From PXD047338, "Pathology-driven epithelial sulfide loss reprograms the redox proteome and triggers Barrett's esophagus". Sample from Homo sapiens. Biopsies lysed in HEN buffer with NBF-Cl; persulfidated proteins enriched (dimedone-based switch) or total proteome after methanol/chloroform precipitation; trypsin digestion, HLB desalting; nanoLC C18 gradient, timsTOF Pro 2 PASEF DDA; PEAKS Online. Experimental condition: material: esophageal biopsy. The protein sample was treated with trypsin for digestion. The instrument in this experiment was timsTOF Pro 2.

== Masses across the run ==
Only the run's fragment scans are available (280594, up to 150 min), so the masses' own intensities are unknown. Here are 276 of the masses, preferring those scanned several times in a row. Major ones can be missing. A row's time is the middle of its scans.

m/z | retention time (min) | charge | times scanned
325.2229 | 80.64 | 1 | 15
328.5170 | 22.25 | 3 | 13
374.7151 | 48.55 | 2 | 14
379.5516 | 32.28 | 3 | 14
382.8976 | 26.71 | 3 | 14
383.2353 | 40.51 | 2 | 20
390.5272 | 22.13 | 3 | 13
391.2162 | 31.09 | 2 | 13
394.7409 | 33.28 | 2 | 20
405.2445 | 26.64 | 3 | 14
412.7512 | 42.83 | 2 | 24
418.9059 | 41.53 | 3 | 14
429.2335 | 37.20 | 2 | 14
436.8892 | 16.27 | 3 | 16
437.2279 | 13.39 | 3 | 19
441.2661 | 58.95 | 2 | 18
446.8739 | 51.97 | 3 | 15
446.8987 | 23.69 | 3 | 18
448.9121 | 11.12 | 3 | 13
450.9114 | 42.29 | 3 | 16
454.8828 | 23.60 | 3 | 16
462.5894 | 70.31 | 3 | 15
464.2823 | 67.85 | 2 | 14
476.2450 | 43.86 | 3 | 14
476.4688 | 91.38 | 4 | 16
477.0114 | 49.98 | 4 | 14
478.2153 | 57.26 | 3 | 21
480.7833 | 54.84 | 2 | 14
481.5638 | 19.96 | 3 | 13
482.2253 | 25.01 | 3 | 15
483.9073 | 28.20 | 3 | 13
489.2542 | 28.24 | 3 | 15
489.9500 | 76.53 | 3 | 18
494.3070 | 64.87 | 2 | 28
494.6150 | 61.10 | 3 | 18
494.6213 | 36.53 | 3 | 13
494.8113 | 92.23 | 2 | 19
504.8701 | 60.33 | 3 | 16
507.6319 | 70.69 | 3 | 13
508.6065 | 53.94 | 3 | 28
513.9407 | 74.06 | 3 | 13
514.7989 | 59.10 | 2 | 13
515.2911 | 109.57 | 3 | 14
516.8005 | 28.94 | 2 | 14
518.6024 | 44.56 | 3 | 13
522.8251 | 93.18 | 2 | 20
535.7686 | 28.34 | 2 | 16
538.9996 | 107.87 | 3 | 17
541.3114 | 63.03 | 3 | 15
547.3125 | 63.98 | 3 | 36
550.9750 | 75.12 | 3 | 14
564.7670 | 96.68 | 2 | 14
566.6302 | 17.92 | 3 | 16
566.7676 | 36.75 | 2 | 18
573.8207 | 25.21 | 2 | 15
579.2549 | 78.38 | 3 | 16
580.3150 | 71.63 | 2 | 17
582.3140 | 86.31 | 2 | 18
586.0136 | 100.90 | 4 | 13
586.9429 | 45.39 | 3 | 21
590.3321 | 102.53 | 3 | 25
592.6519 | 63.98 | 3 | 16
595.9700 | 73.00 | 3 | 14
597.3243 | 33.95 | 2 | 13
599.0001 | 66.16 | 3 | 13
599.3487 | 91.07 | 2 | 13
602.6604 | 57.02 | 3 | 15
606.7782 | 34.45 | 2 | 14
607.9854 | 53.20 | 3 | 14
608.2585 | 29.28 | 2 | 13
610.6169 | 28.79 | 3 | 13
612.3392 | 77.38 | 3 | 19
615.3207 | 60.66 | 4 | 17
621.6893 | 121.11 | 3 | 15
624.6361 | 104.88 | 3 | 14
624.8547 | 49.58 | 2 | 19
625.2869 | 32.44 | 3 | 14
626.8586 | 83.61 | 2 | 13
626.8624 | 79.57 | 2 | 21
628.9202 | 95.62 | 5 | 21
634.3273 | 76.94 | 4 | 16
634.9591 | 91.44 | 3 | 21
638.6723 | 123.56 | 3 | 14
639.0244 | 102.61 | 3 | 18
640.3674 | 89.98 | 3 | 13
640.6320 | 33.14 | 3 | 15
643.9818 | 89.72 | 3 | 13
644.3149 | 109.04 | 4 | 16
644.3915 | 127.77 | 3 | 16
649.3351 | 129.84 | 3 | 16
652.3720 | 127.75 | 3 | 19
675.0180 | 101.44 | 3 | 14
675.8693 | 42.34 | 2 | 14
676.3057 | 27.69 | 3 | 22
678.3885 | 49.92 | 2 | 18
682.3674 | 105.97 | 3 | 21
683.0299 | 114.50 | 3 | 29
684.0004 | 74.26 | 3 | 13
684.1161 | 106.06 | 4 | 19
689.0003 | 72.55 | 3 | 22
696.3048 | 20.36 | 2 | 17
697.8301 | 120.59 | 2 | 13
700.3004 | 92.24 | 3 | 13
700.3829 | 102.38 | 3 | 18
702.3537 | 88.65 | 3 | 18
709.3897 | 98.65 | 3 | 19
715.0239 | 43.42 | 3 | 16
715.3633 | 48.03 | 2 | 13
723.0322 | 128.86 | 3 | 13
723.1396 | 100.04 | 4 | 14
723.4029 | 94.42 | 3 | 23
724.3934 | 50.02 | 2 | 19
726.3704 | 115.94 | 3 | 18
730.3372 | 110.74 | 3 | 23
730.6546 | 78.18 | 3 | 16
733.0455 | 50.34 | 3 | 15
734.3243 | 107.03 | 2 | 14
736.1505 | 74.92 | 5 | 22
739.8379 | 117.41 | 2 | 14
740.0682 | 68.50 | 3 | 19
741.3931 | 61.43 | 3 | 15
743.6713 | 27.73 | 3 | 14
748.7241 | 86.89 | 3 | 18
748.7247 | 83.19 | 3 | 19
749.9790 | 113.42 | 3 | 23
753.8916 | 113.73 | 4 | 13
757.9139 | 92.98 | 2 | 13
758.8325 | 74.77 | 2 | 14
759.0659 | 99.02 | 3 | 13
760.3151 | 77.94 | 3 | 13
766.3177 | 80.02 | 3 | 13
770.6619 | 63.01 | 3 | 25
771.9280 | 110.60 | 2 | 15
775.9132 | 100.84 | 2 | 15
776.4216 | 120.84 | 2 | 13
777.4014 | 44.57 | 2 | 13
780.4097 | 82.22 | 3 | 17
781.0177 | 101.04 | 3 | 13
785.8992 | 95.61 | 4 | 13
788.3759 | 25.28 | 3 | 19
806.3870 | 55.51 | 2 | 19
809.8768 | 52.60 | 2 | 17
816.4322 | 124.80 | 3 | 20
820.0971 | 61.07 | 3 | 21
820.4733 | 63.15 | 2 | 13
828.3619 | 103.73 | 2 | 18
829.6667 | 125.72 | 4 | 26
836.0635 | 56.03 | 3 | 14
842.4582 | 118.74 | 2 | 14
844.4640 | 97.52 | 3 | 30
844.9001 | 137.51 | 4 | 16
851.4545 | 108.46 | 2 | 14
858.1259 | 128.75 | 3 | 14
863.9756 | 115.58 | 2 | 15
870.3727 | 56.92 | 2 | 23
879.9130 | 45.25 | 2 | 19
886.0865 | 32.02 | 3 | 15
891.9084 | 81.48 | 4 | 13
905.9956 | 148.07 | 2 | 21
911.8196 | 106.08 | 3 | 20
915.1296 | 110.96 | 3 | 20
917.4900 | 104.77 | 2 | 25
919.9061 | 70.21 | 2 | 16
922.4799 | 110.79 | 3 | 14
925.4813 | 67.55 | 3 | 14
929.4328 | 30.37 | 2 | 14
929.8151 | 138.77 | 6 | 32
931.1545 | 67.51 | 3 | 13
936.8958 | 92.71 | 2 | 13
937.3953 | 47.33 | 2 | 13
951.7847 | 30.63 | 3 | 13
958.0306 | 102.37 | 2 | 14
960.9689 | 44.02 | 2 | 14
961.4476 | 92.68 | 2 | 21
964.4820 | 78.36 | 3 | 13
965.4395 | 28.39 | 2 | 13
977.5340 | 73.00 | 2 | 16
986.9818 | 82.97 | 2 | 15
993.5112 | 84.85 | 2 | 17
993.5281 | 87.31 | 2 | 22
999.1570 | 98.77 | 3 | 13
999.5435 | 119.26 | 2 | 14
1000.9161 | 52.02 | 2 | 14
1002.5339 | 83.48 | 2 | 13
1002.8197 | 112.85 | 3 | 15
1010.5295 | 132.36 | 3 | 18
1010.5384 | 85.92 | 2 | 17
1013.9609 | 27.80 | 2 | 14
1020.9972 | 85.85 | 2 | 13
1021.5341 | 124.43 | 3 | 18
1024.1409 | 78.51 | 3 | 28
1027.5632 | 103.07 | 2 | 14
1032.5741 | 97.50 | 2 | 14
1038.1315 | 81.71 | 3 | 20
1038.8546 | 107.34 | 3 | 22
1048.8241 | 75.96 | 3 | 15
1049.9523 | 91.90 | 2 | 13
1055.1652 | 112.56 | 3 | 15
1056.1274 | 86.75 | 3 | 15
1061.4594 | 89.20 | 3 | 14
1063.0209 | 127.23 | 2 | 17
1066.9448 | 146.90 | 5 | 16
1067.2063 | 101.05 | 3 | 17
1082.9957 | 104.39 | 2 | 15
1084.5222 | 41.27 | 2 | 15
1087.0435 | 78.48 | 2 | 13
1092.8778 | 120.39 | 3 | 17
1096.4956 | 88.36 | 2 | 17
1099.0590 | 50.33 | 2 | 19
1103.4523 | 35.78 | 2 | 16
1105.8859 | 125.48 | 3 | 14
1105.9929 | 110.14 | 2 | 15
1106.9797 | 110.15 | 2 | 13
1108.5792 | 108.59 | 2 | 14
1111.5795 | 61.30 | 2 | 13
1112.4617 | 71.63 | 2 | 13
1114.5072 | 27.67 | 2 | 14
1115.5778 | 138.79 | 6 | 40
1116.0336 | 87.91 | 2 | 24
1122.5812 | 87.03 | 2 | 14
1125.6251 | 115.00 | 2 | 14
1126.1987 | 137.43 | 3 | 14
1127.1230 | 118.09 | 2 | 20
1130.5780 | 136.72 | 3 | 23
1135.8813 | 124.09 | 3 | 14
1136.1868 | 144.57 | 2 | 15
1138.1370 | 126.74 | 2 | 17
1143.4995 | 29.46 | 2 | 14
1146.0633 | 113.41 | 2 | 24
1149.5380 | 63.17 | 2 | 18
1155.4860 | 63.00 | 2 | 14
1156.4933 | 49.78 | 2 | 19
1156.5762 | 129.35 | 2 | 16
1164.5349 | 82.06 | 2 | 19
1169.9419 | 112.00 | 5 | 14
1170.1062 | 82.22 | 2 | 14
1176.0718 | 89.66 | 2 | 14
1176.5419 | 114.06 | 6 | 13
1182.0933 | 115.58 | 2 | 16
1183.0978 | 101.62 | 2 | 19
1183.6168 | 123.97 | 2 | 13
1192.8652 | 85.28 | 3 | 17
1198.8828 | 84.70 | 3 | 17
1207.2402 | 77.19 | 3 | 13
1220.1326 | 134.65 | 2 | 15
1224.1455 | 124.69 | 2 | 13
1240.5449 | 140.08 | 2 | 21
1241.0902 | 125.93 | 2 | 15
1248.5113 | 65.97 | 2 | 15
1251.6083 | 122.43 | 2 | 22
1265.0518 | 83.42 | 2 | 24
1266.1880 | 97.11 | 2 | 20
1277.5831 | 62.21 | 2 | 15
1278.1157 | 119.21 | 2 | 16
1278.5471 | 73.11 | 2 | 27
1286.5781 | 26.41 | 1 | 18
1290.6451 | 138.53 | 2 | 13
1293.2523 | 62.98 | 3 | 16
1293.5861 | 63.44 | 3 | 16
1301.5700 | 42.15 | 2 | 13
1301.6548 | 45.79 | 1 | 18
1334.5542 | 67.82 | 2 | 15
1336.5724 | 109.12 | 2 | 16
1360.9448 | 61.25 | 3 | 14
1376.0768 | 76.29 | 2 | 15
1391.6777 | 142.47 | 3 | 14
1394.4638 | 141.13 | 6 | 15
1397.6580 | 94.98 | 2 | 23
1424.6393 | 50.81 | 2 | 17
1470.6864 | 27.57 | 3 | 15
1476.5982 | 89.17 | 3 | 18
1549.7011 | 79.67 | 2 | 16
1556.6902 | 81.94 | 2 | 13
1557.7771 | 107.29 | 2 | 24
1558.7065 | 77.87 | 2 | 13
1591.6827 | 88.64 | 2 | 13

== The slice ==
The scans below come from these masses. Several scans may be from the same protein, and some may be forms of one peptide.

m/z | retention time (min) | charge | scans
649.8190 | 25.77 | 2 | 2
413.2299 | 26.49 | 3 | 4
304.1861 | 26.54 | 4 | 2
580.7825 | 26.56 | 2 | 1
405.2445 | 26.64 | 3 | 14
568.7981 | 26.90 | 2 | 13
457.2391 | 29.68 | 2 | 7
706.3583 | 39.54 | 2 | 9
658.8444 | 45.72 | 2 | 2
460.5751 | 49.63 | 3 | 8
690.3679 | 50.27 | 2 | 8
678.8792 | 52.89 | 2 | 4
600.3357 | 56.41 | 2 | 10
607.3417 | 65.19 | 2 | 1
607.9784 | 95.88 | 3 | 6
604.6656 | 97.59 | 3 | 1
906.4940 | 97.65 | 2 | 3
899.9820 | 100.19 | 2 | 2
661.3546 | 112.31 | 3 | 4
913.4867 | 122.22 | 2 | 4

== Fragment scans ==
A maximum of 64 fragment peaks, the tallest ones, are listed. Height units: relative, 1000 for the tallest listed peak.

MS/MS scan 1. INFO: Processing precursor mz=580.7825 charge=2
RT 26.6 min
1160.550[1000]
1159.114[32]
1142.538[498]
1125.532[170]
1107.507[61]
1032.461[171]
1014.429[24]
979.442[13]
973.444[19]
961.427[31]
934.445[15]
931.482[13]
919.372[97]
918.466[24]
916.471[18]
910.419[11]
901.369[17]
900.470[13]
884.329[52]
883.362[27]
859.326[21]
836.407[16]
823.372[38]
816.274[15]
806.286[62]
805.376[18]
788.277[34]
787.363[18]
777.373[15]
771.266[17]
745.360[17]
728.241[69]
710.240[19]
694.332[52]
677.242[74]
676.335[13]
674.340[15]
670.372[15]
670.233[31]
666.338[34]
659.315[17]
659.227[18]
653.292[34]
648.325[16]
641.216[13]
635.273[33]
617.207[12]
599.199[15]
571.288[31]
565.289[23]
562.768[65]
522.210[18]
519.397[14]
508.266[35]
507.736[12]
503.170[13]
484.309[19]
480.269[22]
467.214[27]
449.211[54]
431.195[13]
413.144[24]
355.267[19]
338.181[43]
Interpretation: KLLEGEEYR with an aluminium ion in place of three protons (+23.958 Da) (unlocalised)
Chance of being right: 90%
Fragment ions: 338.181: y2, 355.267: b3, 449.211: y3-H2O, 508.266: b4, 565.289: b5, 635.273: y5-H2O, 653.292: y5, 666.338: a6, 694.332: b6, 788.277: y6-H2O, 805.376: b7-H2O, 806.286: y6, 823.372: b7, 901.369: y7-H2O, 919.372: y7, 1014.429: y8-H2O, 1032.461: y8, 1160.550: parent

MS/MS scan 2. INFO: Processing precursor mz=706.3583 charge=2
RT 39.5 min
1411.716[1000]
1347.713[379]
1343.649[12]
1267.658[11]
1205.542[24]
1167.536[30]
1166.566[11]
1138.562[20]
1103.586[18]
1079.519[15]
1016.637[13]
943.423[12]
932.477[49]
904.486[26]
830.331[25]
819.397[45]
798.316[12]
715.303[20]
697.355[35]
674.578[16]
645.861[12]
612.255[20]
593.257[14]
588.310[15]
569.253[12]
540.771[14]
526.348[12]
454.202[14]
Interpretation: LREYQELM[+15.9949]SVK
Chance of being right: 65%
Fragment ions: 697.355: parent-H2O++, 819.397: b6, 904.486: a7, 932.477: b7, 1079.519: b8, 1138.562: a9, 1166.566: b9, 1411.716: parent

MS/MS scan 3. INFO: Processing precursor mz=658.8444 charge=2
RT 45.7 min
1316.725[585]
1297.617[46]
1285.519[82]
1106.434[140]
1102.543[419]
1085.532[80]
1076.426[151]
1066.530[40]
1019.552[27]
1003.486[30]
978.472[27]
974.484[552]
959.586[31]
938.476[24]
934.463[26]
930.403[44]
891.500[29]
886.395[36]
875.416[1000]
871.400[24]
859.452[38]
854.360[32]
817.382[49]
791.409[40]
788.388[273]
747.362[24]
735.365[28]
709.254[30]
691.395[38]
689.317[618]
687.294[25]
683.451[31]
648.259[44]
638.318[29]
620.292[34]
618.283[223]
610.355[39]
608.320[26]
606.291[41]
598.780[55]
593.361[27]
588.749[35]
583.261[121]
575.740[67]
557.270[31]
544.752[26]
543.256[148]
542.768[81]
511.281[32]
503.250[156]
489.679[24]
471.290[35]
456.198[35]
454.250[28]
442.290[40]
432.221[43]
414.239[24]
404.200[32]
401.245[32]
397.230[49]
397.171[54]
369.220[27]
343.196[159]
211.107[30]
Interpretation: TLQVSVADAEQR
Chance of being right: 99%
Fragment ions: 343.196: b3, 432.221: y3, 503.250: y4, 511.281: b5-H2O, 542.768: y10-H2O++, 543.256: y10-NH3++, 608.320: y11++, 610.355: b6-H2O, 618.283: y5, 689.317: y6, 788.388: y7, 875.416: y8, 974.484: y9, 1085.532: y10-NH3, 1102.543: y10

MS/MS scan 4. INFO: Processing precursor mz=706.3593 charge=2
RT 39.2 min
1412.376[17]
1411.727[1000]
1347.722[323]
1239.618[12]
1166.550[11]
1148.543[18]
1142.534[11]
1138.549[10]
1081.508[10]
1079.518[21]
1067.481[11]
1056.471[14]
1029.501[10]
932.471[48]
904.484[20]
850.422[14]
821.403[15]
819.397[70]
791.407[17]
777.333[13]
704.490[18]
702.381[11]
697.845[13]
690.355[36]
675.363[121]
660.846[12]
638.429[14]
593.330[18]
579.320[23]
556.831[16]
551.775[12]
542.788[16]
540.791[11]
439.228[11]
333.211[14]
Interpretation: LREYQELM[+15.9949]SVK
Chance of being right: 90%
Fragment ions: 333.211: y3, 593.330: y5, 690.355: b5, 697.845: parent-NH3++, 819.397: b6, 850.422: y7, 904.484: a7, 932.471: b7, 1079.518: b8, 1138.549: a9, 1142.534: y9, 1148.543: b9-H2O, 1166.550: b9, 1411.727: parent

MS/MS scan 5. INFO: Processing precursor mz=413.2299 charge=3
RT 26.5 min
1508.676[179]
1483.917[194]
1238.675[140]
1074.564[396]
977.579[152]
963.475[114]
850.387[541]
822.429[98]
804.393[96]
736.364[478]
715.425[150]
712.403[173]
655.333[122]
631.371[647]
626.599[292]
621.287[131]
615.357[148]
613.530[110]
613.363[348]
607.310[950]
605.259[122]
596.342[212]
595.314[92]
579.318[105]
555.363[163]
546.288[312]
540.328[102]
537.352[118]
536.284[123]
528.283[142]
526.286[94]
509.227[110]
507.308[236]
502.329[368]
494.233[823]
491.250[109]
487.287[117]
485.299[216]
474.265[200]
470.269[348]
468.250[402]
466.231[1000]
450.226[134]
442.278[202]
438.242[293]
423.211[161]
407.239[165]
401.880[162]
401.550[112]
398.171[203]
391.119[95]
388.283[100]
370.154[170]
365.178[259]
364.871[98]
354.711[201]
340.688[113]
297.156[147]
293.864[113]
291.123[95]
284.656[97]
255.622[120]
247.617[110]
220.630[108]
Interpretation: LRAEIENIKK plus an aluminium ion in place of three protons (+23.958 Da), site not determined
Chance of being right: 90%
Fragment ions: 247.617: b4++, 388.283: y3, 466.231: a4, 485.299: y4-NH3, 494.233: b4, 502.329: y4, 546.288: b9++, 579.318: a5, 607.310: b5, 613.363: y5-H2O, 631.371: y5, 850.387: b7, 963.475: b8

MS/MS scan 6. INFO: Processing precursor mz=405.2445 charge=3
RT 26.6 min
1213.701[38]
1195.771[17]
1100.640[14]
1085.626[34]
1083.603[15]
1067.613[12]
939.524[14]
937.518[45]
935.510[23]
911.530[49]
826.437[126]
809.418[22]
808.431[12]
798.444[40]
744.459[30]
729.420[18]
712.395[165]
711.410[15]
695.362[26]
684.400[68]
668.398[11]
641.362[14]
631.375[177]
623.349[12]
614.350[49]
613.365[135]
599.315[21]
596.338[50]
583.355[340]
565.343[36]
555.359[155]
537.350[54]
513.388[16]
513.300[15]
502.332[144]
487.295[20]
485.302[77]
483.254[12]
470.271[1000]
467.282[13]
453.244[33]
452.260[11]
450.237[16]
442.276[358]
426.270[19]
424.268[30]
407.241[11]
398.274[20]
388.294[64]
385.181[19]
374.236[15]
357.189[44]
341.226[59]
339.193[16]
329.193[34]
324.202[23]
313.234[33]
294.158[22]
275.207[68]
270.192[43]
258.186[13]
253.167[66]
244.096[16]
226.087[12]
Against scan 5, this peptide measures about 23.96 Da lighter. Recurring here: that scan's y4 and y5. Shifted by that mass: that scan's b4 to 470.271, b5 to 583.355, b7 to 826.437, b8 to 939.524.
Interpretation: LRAEIENIKK
Chance of being right: 99%
Fragment ions: 253.167: b2-NH3, 270.192: b2, 275.207: y2, 313.234: a3, 324.202: b3-NH3, 341.226: b3, 357.189: int. RAE, 388.294: y3, 442.276: a4, 452.260: b4-H2O, 453.244: b4-NH3, 470.271: b4, 485.302: y4-NH3, 502.332: y4, 555.359: a5, 565.343: b5-H2O, 583.355: b5, 613.365: y5-H2O, 614.350: y5-NH3, 631.375: y5, 684.400: a6, 712.395: b6, 744.459: y6, 798.444: a7, 808.431: b7-H2O, 809.418: b7-NH3, 826.437: b7, 911.530: a8, 939.524: b8, 1067.613: b9, 1083.603: y9-NH3, 1100.640: y9

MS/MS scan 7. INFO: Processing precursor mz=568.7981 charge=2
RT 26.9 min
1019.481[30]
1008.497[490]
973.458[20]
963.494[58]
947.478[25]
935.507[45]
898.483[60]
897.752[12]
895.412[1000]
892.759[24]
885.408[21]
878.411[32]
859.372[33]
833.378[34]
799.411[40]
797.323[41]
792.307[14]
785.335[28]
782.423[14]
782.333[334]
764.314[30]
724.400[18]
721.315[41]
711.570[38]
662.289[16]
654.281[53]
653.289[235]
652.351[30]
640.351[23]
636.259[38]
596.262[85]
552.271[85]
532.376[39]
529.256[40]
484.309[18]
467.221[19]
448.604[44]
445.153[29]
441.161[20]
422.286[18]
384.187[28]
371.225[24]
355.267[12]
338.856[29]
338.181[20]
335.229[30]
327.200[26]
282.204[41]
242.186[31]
Relative to scan 1, this peptide measures about 23.97 Da lighter. The peaks in common include that scan's b3, y2 and y5. Moved by the same mass: scan 1's b4 to 484.309, b7 to 799.411, y6 to 782.333, y7 to 895.412, y8 to 1008.497.
Interpretation: KLLEGEEYR
Chance of being right: 99%
Fragment ions: 242.186: b2, 338.181: y2, 355.267: b3, 445.153: int. EGEE, 467.221: y3, 484.309: b4, 596.262: y4, 636.259: y5-NH3, 653.289: y5, 764.314: y6-H2O, 782.333: y6, 799.411: b7, 895.412: y7, 1008.497: y8

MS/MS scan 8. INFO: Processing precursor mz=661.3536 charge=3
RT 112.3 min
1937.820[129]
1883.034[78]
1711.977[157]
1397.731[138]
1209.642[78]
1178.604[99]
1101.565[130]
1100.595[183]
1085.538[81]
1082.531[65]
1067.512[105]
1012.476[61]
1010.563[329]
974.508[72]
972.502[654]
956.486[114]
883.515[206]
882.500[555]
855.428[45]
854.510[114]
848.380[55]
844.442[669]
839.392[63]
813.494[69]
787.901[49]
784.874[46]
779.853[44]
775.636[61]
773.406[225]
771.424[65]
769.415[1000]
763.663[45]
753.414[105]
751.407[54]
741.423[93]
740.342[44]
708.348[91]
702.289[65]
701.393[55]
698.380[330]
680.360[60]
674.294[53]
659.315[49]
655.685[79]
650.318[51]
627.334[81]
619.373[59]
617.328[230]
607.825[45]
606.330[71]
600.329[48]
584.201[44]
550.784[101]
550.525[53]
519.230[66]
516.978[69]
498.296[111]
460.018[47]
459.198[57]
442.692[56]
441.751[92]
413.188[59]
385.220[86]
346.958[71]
Interpretation: RVELEAALQQAK[+27.9949]EELAR
Chance of being right: 90%
Fragment ions: 385.220: b3, 441.751: b8++, 498.296: b4, 550.784: y9++, 617.328: y5, 627.334: b5, 655.685: parent-NH3+++, 680.360: b6-H2O, 698.380: b6, 741.423: a7, 751.407: b7-H2O, 769.415: b7, 773.406: y6, 844.442: y7, 855.428: y15-NH3++, 882.500: b8, 972.502: y8, 1010.563: b9, 1082.531: y9-H2O, 1209.642: b11

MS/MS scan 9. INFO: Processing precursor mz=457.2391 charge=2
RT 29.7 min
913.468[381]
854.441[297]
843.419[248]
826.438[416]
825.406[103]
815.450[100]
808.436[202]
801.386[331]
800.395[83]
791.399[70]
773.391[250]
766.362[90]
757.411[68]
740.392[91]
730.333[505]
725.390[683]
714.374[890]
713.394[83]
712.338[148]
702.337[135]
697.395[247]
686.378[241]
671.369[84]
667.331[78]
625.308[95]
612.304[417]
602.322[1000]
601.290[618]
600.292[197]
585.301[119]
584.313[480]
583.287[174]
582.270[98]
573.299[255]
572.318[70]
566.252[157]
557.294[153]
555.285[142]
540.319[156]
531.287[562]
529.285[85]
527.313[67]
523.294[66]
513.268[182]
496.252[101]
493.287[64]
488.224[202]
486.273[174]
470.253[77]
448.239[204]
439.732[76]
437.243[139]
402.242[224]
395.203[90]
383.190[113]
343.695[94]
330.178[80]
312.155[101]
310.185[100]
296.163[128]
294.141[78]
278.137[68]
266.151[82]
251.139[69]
Interpretation: SE[-18.0106]IAELNR
Chance of being right: 45%
Next best: S[-18.0106]EIAELNR, probability 20%
The doubt is over which residue is modified.
Fragment ions (best match): 266.151: y4++, 294.141: b3-H2O, 312.155: b3, 383.190: b4, 402.242: y3, 448.239: parent-H2O++, 513.268: y4-H2O, 531.287: y4, 584.313: y5-H2O, 585.301: y5-NH3, 602.322: y5, 625.308: b6, 697.395: y6-H2O, 808.436: y7-H2O, 826.438: y7, 913.468: parent

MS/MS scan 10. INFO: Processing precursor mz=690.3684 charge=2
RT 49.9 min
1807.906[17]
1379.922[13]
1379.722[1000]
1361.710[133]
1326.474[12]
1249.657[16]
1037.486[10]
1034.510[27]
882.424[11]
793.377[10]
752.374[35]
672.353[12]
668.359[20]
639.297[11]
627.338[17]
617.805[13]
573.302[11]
Interpretation: RVELEAALQQAK with an aluminium ion in place of three protons (+23.958 Da); the site is not settled
Chance of being right: 40%
Fragment ions: 793.377: b7, 882.424: y8, 1034.510: b9, 1379.722: parent

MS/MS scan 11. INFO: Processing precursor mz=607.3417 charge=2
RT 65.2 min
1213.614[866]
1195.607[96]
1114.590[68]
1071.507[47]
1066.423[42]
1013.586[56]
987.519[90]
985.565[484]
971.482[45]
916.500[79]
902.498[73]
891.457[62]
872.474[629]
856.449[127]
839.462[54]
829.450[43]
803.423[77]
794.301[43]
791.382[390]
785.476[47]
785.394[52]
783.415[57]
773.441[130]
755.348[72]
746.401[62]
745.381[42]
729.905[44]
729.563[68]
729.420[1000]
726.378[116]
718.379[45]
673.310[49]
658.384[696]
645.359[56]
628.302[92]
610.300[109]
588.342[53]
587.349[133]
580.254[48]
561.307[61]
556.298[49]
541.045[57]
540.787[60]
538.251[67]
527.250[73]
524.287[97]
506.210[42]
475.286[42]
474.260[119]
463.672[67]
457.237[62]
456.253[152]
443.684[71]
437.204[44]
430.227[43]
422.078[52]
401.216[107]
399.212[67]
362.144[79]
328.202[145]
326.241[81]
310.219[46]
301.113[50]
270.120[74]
Interpretation: VELE[+14.0157]AALQQAK
Chance of being right: 90%
Fragment ions: 456.253: y4-H2O, 457.237: y4-NH3, 474.260: y4, 556.298: b5, 587.349: y5, 658.384: y6, 729.420: y7, 872.474: y8, 985.565: y9, 1114.590: y10

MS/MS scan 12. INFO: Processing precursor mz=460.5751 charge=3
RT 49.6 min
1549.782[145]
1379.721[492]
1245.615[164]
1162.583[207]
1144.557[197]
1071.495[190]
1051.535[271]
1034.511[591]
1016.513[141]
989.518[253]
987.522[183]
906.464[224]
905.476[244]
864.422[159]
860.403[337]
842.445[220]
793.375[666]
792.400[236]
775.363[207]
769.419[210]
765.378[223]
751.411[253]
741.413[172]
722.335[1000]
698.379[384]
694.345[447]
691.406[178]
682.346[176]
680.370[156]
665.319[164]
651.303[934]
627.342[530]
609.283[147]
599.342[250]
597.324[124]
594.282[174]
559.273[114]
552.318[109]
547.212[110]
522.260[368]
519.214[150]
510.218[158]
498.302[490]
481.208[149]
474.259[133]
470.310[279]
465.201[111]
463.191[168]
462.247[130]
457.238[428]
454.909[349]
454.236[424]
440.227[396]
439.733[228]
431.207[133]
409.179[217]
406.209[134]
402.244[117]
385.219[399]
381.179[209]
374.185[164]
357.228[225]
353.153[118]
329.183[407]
Interpretation: RVELEAALQQAK, carrying an aluminium ion in place of three protons (+23.958 Da) at an undetermined site
Chance of being right: 90%
Fragment ions: 329.183: y3-NH3, 357.228: a3, 385.219: b3, 454.909: parent-NH3+++, 457.238: y4-NH3, 470.310: a4, 474.259: y4, 498.302: b4, 651.303: b5, 694.345: a6, 722.335: b6, 765.378: a7, 775.363: b7-H2O, 793.375: b7, 864.422: y8-H2O, 906.464: b8, 1016.513: b9-H2O, 1034.511: b9, 1144.557: b10-H2O, 1162.583: b10, 1379.721: parent

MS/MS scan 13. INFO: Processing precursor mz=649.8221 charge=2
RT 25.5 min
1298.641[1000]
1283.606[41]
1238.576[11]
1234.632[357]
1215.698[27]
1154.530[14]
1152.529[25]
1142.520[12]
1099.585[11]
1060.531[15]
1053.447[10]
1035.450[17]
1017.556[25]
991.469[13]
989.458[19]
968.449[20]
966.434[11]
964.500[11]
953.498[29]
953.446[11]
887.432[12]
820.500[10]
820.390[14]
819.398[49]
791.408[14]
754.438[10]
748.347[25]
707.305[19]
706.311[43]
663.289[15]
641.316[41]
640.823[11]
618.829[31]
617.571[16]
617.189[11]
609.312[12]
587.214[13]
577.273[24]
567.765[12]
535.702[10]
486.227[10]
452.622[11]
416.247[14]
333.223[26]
Relative to scan 4, this peptide measures about 113.07 Da lighter. Shared peaks include scan 4's y9. Shifted by that mass: scan 4's b5 to 577.273 (b4 here), b6 to 706.311 (b5 here), b7 to 819.398 (b6 here), b8 to 966.434 (b7 here).
Interpretation: REYQELM[+15.9949]SVK
Chance of being right: 90%
Fragment ions: 416.247: y4-CH4SO, 567.765: b9-H2O++, 577.273: b4, 640.823: parent-H2O++, 641.316: parent-NH3++, 706.311: b5, 819.398: b6, 966.434: b7, 989.458: b8-CH4SO, 1035.450: b8-H2O, 1053.447: b8, 1142.520: y9, 1152.529: b9, 1298.641: parent

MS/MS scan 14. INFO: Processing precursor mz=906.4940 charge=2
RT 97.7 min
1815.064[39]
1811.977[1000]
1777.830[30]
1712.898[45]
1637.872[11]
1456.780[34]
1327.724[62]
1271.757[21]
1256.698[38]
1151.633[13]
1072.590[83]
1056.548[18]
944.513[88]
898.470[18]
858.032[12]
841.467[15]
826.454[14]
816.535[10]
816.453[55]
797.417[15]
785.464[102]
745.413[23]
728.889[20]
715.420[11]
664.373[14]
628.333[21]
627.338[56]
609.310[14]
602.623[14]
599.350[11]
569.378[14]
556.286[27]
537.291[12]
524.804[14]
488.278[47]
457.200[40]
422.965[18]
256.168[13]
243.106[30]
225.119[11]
Relative to scan 11, the neutral mass is about 598.30 Da heavier. Moved by the same mass: that scan's y6 to 1256.698 (y11 here), y7 to 1327.724 (y12 here), y10 to 1712.898 (y15 here).
Interpretation: VE[+14.0157]LEAALQQAKEELAR
Chance of being right: 85%
Fragment ions: 225.119: b2-H2O, 488.278: y4, 627.338: b6, 664.373: y12++, 728.889: y13++, 745.413: y6, 816.453: y7, 944.513: y8, 1072.590: y9, 1256.698: y11, 1327.724: y12, 1456.780: y13, 1637.872: b15, 1712.898: y15, 1811.977: parent

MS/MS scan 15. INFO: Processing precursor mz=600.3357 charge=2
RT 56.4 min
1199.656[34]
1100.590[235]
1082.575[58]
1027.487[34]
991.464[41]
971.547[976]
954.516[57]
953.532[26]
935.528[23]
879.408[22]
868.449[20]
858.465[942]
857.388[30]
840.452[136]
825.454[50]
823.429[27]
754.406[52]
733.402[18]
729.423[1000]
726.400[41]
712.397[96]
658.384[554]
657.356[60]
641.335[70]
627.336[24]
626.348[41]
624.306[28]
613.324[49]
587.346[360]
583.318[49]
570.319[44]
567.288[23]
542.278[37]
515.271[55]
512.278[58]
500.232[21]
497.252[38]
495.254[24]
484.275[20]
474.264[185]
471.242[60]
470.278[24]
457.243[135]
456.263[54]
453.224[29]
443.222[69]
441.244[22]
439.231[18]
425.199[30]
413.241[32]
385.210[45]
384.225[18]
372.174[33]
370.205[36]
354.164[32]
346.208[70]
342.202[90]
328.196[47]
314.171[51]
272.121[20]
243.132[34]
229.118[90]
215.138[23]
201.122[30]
Against scan 11, this peptide measures about 14.01 Da lighter. The peaks in common include scan 11's y4, y5, y6 and y7. Shifted by that mass: scan 11's b5 to 542.278, y8 to 858.465, y9 to 971.547, y10 to 1100.590.
Interpretation: VELEAALQQAK
Chance of being right: 99%
Fragment ions: 201.122: a2, 215.138: int. EL-CO, 229.118: b2, 243.132: int. EL, 272.121: int. EAA, 314.171: int. LEA, 328.196: y3-H2O, 342.202: b3, 346.208: y3, 354.164: int. ELE-H2O, 370.205: int. LQQ, 372.174: int. ELE, 384.225: int. AALQ, 441.244: int. ALQQ, 457.243: y4-NH3, 471.242: b4, 474.264: y4, 542.278: b5, 570.319: y5-NH3, 587.346: y5, 613.324: b6, 658.384: y6, 712.397: y7-NH3, 726.400: b7, 729.423: y7, 840.452: y8-H2O, 858.465: y8, 953.532: y9-H2O, 954.516: y9-NH3, 971.547: y9, 1082.575: y10-H2O, 1100.590: y10, 1199.656: parent

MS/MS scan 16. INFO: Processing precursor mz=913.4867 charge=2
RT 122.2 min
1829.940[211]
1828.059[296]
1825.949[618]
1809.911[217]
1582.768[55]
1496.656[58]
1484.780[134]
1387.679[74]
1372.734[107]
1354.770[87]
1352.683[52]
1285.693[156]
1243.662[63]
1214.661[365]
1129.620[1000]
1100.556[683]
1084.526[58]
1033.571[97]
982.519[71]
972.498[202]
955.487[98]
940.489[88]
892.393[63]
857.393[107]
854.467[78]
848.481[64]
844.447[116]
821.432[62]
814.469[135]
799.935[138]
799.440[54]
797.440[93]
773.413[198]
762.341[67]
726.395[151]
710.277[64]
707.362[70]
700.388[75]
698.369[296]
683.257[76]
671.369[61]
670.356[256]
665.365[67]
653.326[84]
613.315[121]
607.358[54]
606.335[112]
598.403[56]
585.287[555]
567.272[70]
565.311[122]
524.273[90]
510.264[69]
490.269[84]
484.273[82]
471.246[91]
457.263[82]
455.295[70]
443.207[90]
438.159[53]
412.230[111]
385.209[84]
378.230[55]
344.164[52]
Relative to scan 8, this peptide measures about 156.08 Da lighter. Shared peaks include that scan's y6, y7 and y8. Shifted by that mass: scan 8's b5 to 471.246 (b4 here), b9 to 854.467 (b8 here).
Interpretation: VELEAALQQAK[+27.9949]EELAR
Chance of being right: 75%
Fragment ions: 385.209: int. LEAA, 471.246: b4, 524.273: b5-H2O, 613.315: b6, 726.395: b7, 773.413: y6, 799.440: y14++, 844.447: y7, 854.467: b8, 955.487: y8-NH3, 972.498: y8, 982.519: b9, 1100.556: y9, 1484.780: y13, 1825.949: parent

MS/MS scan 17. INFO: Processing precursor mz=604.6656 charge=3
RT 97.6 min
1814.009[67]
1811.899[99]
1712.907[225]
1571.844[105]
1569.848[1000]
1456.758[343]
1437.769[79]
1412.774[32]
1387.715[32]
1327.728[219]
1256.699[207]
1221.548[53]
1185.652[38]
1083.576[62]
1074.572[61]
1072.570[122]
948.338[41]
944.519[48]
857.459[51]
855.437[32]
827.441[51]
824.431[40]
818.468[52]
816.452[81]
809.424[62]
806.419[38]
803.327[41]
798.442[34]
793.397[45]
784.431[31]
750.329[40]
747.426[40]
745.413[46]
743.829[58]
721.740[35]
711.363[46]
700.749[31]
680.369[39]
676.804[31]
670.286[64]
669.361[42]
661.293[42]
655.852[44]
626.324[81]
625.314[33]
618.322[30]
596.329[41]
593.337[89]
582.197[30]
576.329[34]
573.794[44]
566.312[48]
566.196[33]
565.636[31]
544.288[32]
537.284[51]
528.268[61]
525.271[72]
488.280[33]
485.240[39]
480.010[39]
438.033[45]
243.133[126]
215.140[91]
Same neutral mass as scan 14, at another charge and at about the same time. Recurring here: that scan's y6, y7, y8, y9, y11, y12, y13 and y15.
Interpretation: VE[+14.0157]LEAALQQAKEELAR
Chance of being right: 85%
Fragment ions: 215.140: a2, 243.133: b2, 488.280: y4, 528.268: y9-NH3++, 593.337: y10++, 655.852: y12-NH3++, 745.413: y6, 798.442: y7-H2O, 816.452: y7, 944.519: y8, 1072.570: y9, 1185.652: y10, 1256.699: y11, 1327.728: y12, 1456.758: y13, 1569.848: y14, 1712.907: y15

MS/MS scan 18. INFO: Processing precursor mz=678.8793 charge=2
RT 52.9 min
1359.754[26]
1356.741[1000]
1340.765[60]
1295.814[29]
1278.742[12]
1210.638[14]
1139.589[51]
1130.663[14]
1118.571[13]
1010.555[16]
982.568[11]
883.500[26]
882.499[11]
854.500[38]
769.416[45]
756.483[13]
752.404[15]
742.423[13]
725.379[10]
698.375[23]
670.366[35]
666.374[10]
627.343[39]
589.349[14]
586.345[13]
Compared with scan 8, the neutral mass is about 625.29 Da lighter. The peaks in common include scan 8's b5, b6, b7, b8 and b9.
Interpretation: RVELEAALQQ[+0.9840]AK
Chance of being right: 95%
Fragment ions: 627.343: b5, 670.366: parent-NH3++, 698.375: b6, 769.416: b7, 854.500: a8, 882.499: b8, 982.568: a9, 1010.555: b9, 1139.589: b10, 1210.638: b11, 1356.741: parent

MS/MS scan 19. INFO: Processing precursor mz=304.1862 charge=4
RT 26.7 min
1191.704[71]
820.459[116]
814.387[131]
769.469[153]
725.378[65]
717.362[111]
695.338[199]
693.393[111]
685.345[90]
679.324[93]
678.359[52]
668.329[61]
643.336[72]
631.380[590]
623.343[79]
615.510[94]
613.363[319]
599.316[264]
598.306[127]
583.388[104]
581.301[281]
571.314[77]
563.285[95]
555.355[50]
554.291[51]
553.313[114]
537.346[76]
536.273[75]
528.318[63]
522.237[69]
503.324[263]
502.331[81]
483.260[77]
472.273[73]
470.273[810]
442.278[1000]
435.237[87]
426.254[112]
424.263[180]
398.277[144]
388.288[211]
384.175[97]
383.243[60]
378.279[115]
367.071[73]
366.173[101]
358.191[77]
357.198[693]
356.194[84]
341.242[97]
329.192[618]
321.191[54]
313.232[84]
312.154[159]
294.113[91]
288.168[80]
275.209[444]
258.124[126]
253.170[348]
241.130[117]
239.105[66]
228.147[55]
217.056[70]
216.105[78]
The same neutral mass as scan 6, in a different charge state and at about the same time. Shared peaks include that scan's b4, y2, y3, y4 and y5.
Interpretation: LRAEIENIKK
Chance of being right: 99%
Fragment ions: 253.170: b2-NH3, 275.209: y2, 313.232: a3, 388.288: y3, 442.278: a4, 470.273: b4, 502.331: y4, 613.363: y5-H2O, 631.380: y5

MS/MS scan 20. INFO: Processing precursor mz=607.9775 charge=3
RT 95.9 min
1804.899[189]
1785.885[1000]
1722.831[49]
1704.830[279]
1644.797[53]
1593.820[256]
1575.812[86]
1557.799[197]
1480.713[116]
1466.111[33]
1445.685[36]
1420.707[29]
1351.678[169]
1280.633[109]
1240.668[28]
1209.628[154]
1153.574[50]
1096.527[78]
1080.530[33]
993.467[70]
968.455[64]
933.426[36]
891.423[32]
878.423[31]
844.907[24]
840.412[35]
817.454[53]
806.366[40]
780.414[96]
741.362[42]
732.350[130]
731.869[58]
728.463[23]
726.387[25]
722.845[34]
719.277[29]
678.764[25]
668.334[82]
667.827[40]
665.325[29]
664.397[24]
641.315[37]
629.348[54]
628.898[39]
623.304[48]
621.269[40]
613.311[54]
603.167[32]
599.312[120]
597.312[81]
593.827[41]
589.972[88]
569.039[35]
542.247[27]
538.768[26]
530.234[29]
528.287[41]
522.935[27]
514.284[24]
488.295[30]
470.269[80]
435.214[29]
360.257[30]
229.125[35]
Compared with scan 15, the neutral mass is about 622.25 Da heavier. The peaks in common include scan 15's b6 and b7. Moved by the same mass: scan 15's y3 to 968.455 (y8 here), y4 to 1096.527 (y9 here), y6 to 1280.633 (y11 here), y7 to 1351.678 (y12 here), y8 to 1480.713 (y13 here).
Interpretation: VELEAALQQAKEELAR plus an aluminium ion in place of three protons (+23.958 Da), site not determined
Chance of being right: 90%
Fragment ions: 229.125: y2-NH3, 613.311: b6, 667.827: y12-NH3++, 726.387: b7, 731.869: y13-H2O++, 732.350: b13++, 840.412: y7, 968.455: y8, 1096.527: y9, 1209.628: y10, 1280.633: y11, 1351.678: y12, 1445.685: b13-H2O, 1480.713: y13, 1575.812: y14-H2O, 1593.820: y14, 1704.830: y15-H2O, 1722.831: y15

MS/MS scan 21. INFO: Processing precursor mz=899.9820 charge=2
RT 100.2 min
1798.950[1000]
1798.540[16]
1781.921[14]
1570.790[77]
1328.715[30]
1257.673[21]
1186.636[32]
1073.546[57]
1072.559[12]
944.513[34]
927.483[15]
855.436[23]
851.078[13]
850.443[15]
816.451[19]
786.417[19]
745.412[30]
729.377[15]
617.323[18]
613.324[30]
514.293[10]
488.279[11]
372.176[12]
Against scan 14, this peptide measures about 13.02 Da lighter. Shared peaks include scan 14's y4, y6, y7 and y8.
Interpretation: VELEAALQ[+0.9840]QAKEELAR
Chance of being right: 98%
Fragment ions: 372.176: int. ELE, 488.279: y4, 613.324: b6, 617.323: y5, 729.377: y13++, 745.412: y6, 816.451: y7, 850.443: y15++, 855.436: b8, 927.483: y8-NH3, 944.513: y8, 1073.546: y9, 1186.636: y10, 1257.673: y11, 1328.715: y12, 1798.950: parent

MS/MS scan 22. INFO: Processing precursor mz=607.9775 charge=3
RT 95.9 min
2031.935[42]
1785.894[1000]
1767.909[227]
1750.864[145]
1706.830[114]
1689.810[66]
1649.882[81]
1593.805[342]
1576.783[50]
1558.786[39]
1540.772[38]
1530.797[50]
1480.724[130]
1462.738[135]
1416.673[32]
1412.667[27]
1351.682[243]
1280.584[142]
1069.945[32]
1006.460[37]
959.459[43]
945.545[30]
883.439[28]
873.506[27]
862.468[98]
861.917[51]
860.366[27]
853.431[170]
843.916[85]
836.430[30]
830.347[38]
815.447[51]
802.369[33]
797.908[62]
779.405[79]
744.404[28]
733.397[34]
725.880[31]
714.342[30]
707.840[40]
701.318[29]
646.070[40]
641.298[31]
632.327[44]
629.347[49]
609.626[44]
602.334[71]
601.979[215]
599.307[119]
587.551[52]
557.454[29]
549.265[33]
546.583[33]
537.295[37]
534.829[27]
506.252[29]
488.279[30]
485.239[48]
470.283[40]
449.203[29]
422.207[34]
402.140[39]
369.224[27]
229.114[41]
Interpretation: VELEAALQQAKEELAR, carrying an aluminium ion in place of three protons (+23.958 Da) at an undetermined site
Chance of being right: 25%
Fragment ions: 229.114: b2, 488.279: y4, 599.307: y5-H2O, 601.979: parent-H2O+++, 853.431: y15-NH3++, 861.917: y15++, 1006.460: b9, 1462.738: y13-H2O, 1480.724: y13, 1558.786: b14-H2O, 1576.783: b14, 1593.805: y14

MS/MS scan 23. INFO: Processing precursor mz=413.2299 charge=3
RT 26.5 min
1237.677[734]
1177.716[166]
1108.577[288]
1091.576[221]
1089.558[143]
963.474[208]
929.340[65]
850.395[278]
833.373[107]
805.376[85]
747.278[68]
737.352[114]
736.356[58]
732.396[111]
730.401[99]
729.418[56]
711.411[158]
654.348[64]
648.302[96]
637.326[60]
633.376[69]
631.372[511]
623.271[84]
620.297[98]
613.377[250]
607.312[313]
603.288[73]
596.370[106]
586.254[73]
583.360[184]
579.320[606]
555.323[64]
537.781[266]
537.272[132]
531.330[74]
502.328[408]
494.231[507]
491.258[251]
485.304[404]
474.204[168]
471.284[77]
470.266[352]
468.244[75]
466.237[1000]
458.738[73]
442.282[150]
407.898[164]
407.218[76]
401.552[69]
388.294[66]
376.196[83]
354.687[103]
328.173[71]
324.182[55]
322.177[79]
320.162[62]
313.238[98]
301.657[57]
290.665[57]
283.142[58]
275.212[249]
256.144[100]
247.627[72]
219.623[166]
Same precursor as scan 5 and at about the same time. A modification may sit on another residue here, which would move the fragments between the two sites. Shared peaks include that scan's b7, b8 and y4.
Interpretation: LRAEIENIKK plus an aluminium ion in place of three protons (+23.958 Da), site not determined
Chance of being right: 90%
Fragment ions: 275.212: y2, 313.238: a3, 328.173: y5++, 376.196: y6-NH3++, 388.294: y3, 470.266: b4, 485.304: y4-NH3, 502.328: y4, 537.781: b9-NH3++, 583.360: b5, 637.326: y5-H2O, 736.356: b6, 833.373: b7-NH3, 850.395: b7, 963.474: b8, 1091.576: b9, 1237.677: parent

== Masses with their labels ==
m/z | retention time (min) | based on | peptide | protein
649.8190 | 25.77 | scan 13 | REYQELM[+15.9949]SVK | KRT4 (or a close relative), a contaminant
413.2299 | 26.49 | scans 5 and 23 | LRAEIENIKK with an aluminium ion in place of three protons (+23.958 Da); the site is not settled | KRT4 (or a close relative), a contaminant
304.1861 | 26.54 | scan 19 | LRAEIENIKK | KRT4 (or a close relative), a contaminant
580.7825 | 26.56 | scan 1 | KLLEGEEYR with an aluminium ion in place of three protons (+23.958 Da) (unlocalised) | KRT4 (or a close relative), a contaminant
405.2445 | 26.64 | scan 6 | LRAEIENIKK | KRT4 (or a close relative), a contaminant
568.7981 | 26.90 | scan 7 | KLLEGEEYR | KRT4 (or a close relative), a contaminant
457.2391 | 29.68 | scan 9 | SE[-18.0106]IAELNR (only a guess) | KRT4 (or a close relative), a contaminant, if the peptide is right
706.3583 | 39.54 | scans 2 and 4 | LREYQELM[+15.9949]SVK | KRT4 (or a close relative), a contaminant
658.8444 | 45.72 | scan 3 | TLQVSVADAEQR | KRT4 (or a close relative), a contaminant
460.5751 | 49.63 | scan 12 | RVELEAALQQAK + an aluminium ion in place of three protons (+23.958 Da) (site open) | KRT4 (or a close relative), a contaminant
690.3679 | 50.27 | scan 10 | RVELEAALQQAK + an aluminium ion in place of three protons (+23.958 Da) (site open) (only a guess) | KRT4 (or a close relative), a contaminant, if the peptide is right
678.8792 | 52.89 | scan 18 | RVELEAALQQ[+0.9840]AK | KRT4 (or a close relative), a contaminant
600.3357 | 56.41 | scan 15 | VELEAALQQAK | KRT4 (or a close relative), a contaminant
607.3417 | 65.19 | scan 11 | VELE[+14.0157]AALQQAK | KRT4 (or a close relative), a contaminant
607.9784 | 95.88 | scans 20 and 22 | VELEAALQQAKEELAR + an aluminium ion in place of three protons (+23.958 Da) (site open) | KRT4 (or a close relative), a contaminant
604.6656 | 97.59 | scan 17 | VE[+14.0157]LEAALQQAKEELAR | KRT4 (or a close relative), a contaminant
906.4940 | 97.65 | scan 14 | VE[+14.0157]LEAALQQAKEELAR | KRT4 (or a close relative), a contaminant
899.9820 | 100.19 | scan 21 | VELEAALQ[+0.9840]QAKEELAR | KRT4 (or a close relative), a contaminant
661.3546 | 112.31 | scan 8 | RVELEAALQQAK[+27.9949]EELAR | KRT4 (or a close relative), a contaminant
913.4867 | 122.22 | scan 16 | VELEAALQQAK[+27.9949]EELAR (uncertain) | KRT4 (or a close relative), a contaminant, if the peptide is right

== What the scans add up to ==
- Scans 1, 3, 4, 5, 6, 7, 8, 11, 12, 13, 14, 15, 17, 18, 19, 20, 21 and 23: 9 peptides of Keratin, type II cytoskeletal 4 (KRT4, P19013), a common contaminant. These scans cover residues 365-374, 378-389, 401-417, 419-429 and 441-449 of its 520 residues. 3 of the peptides could also come from a close relative. Scans 2, 9, 10, 16 and 22 may belong here too.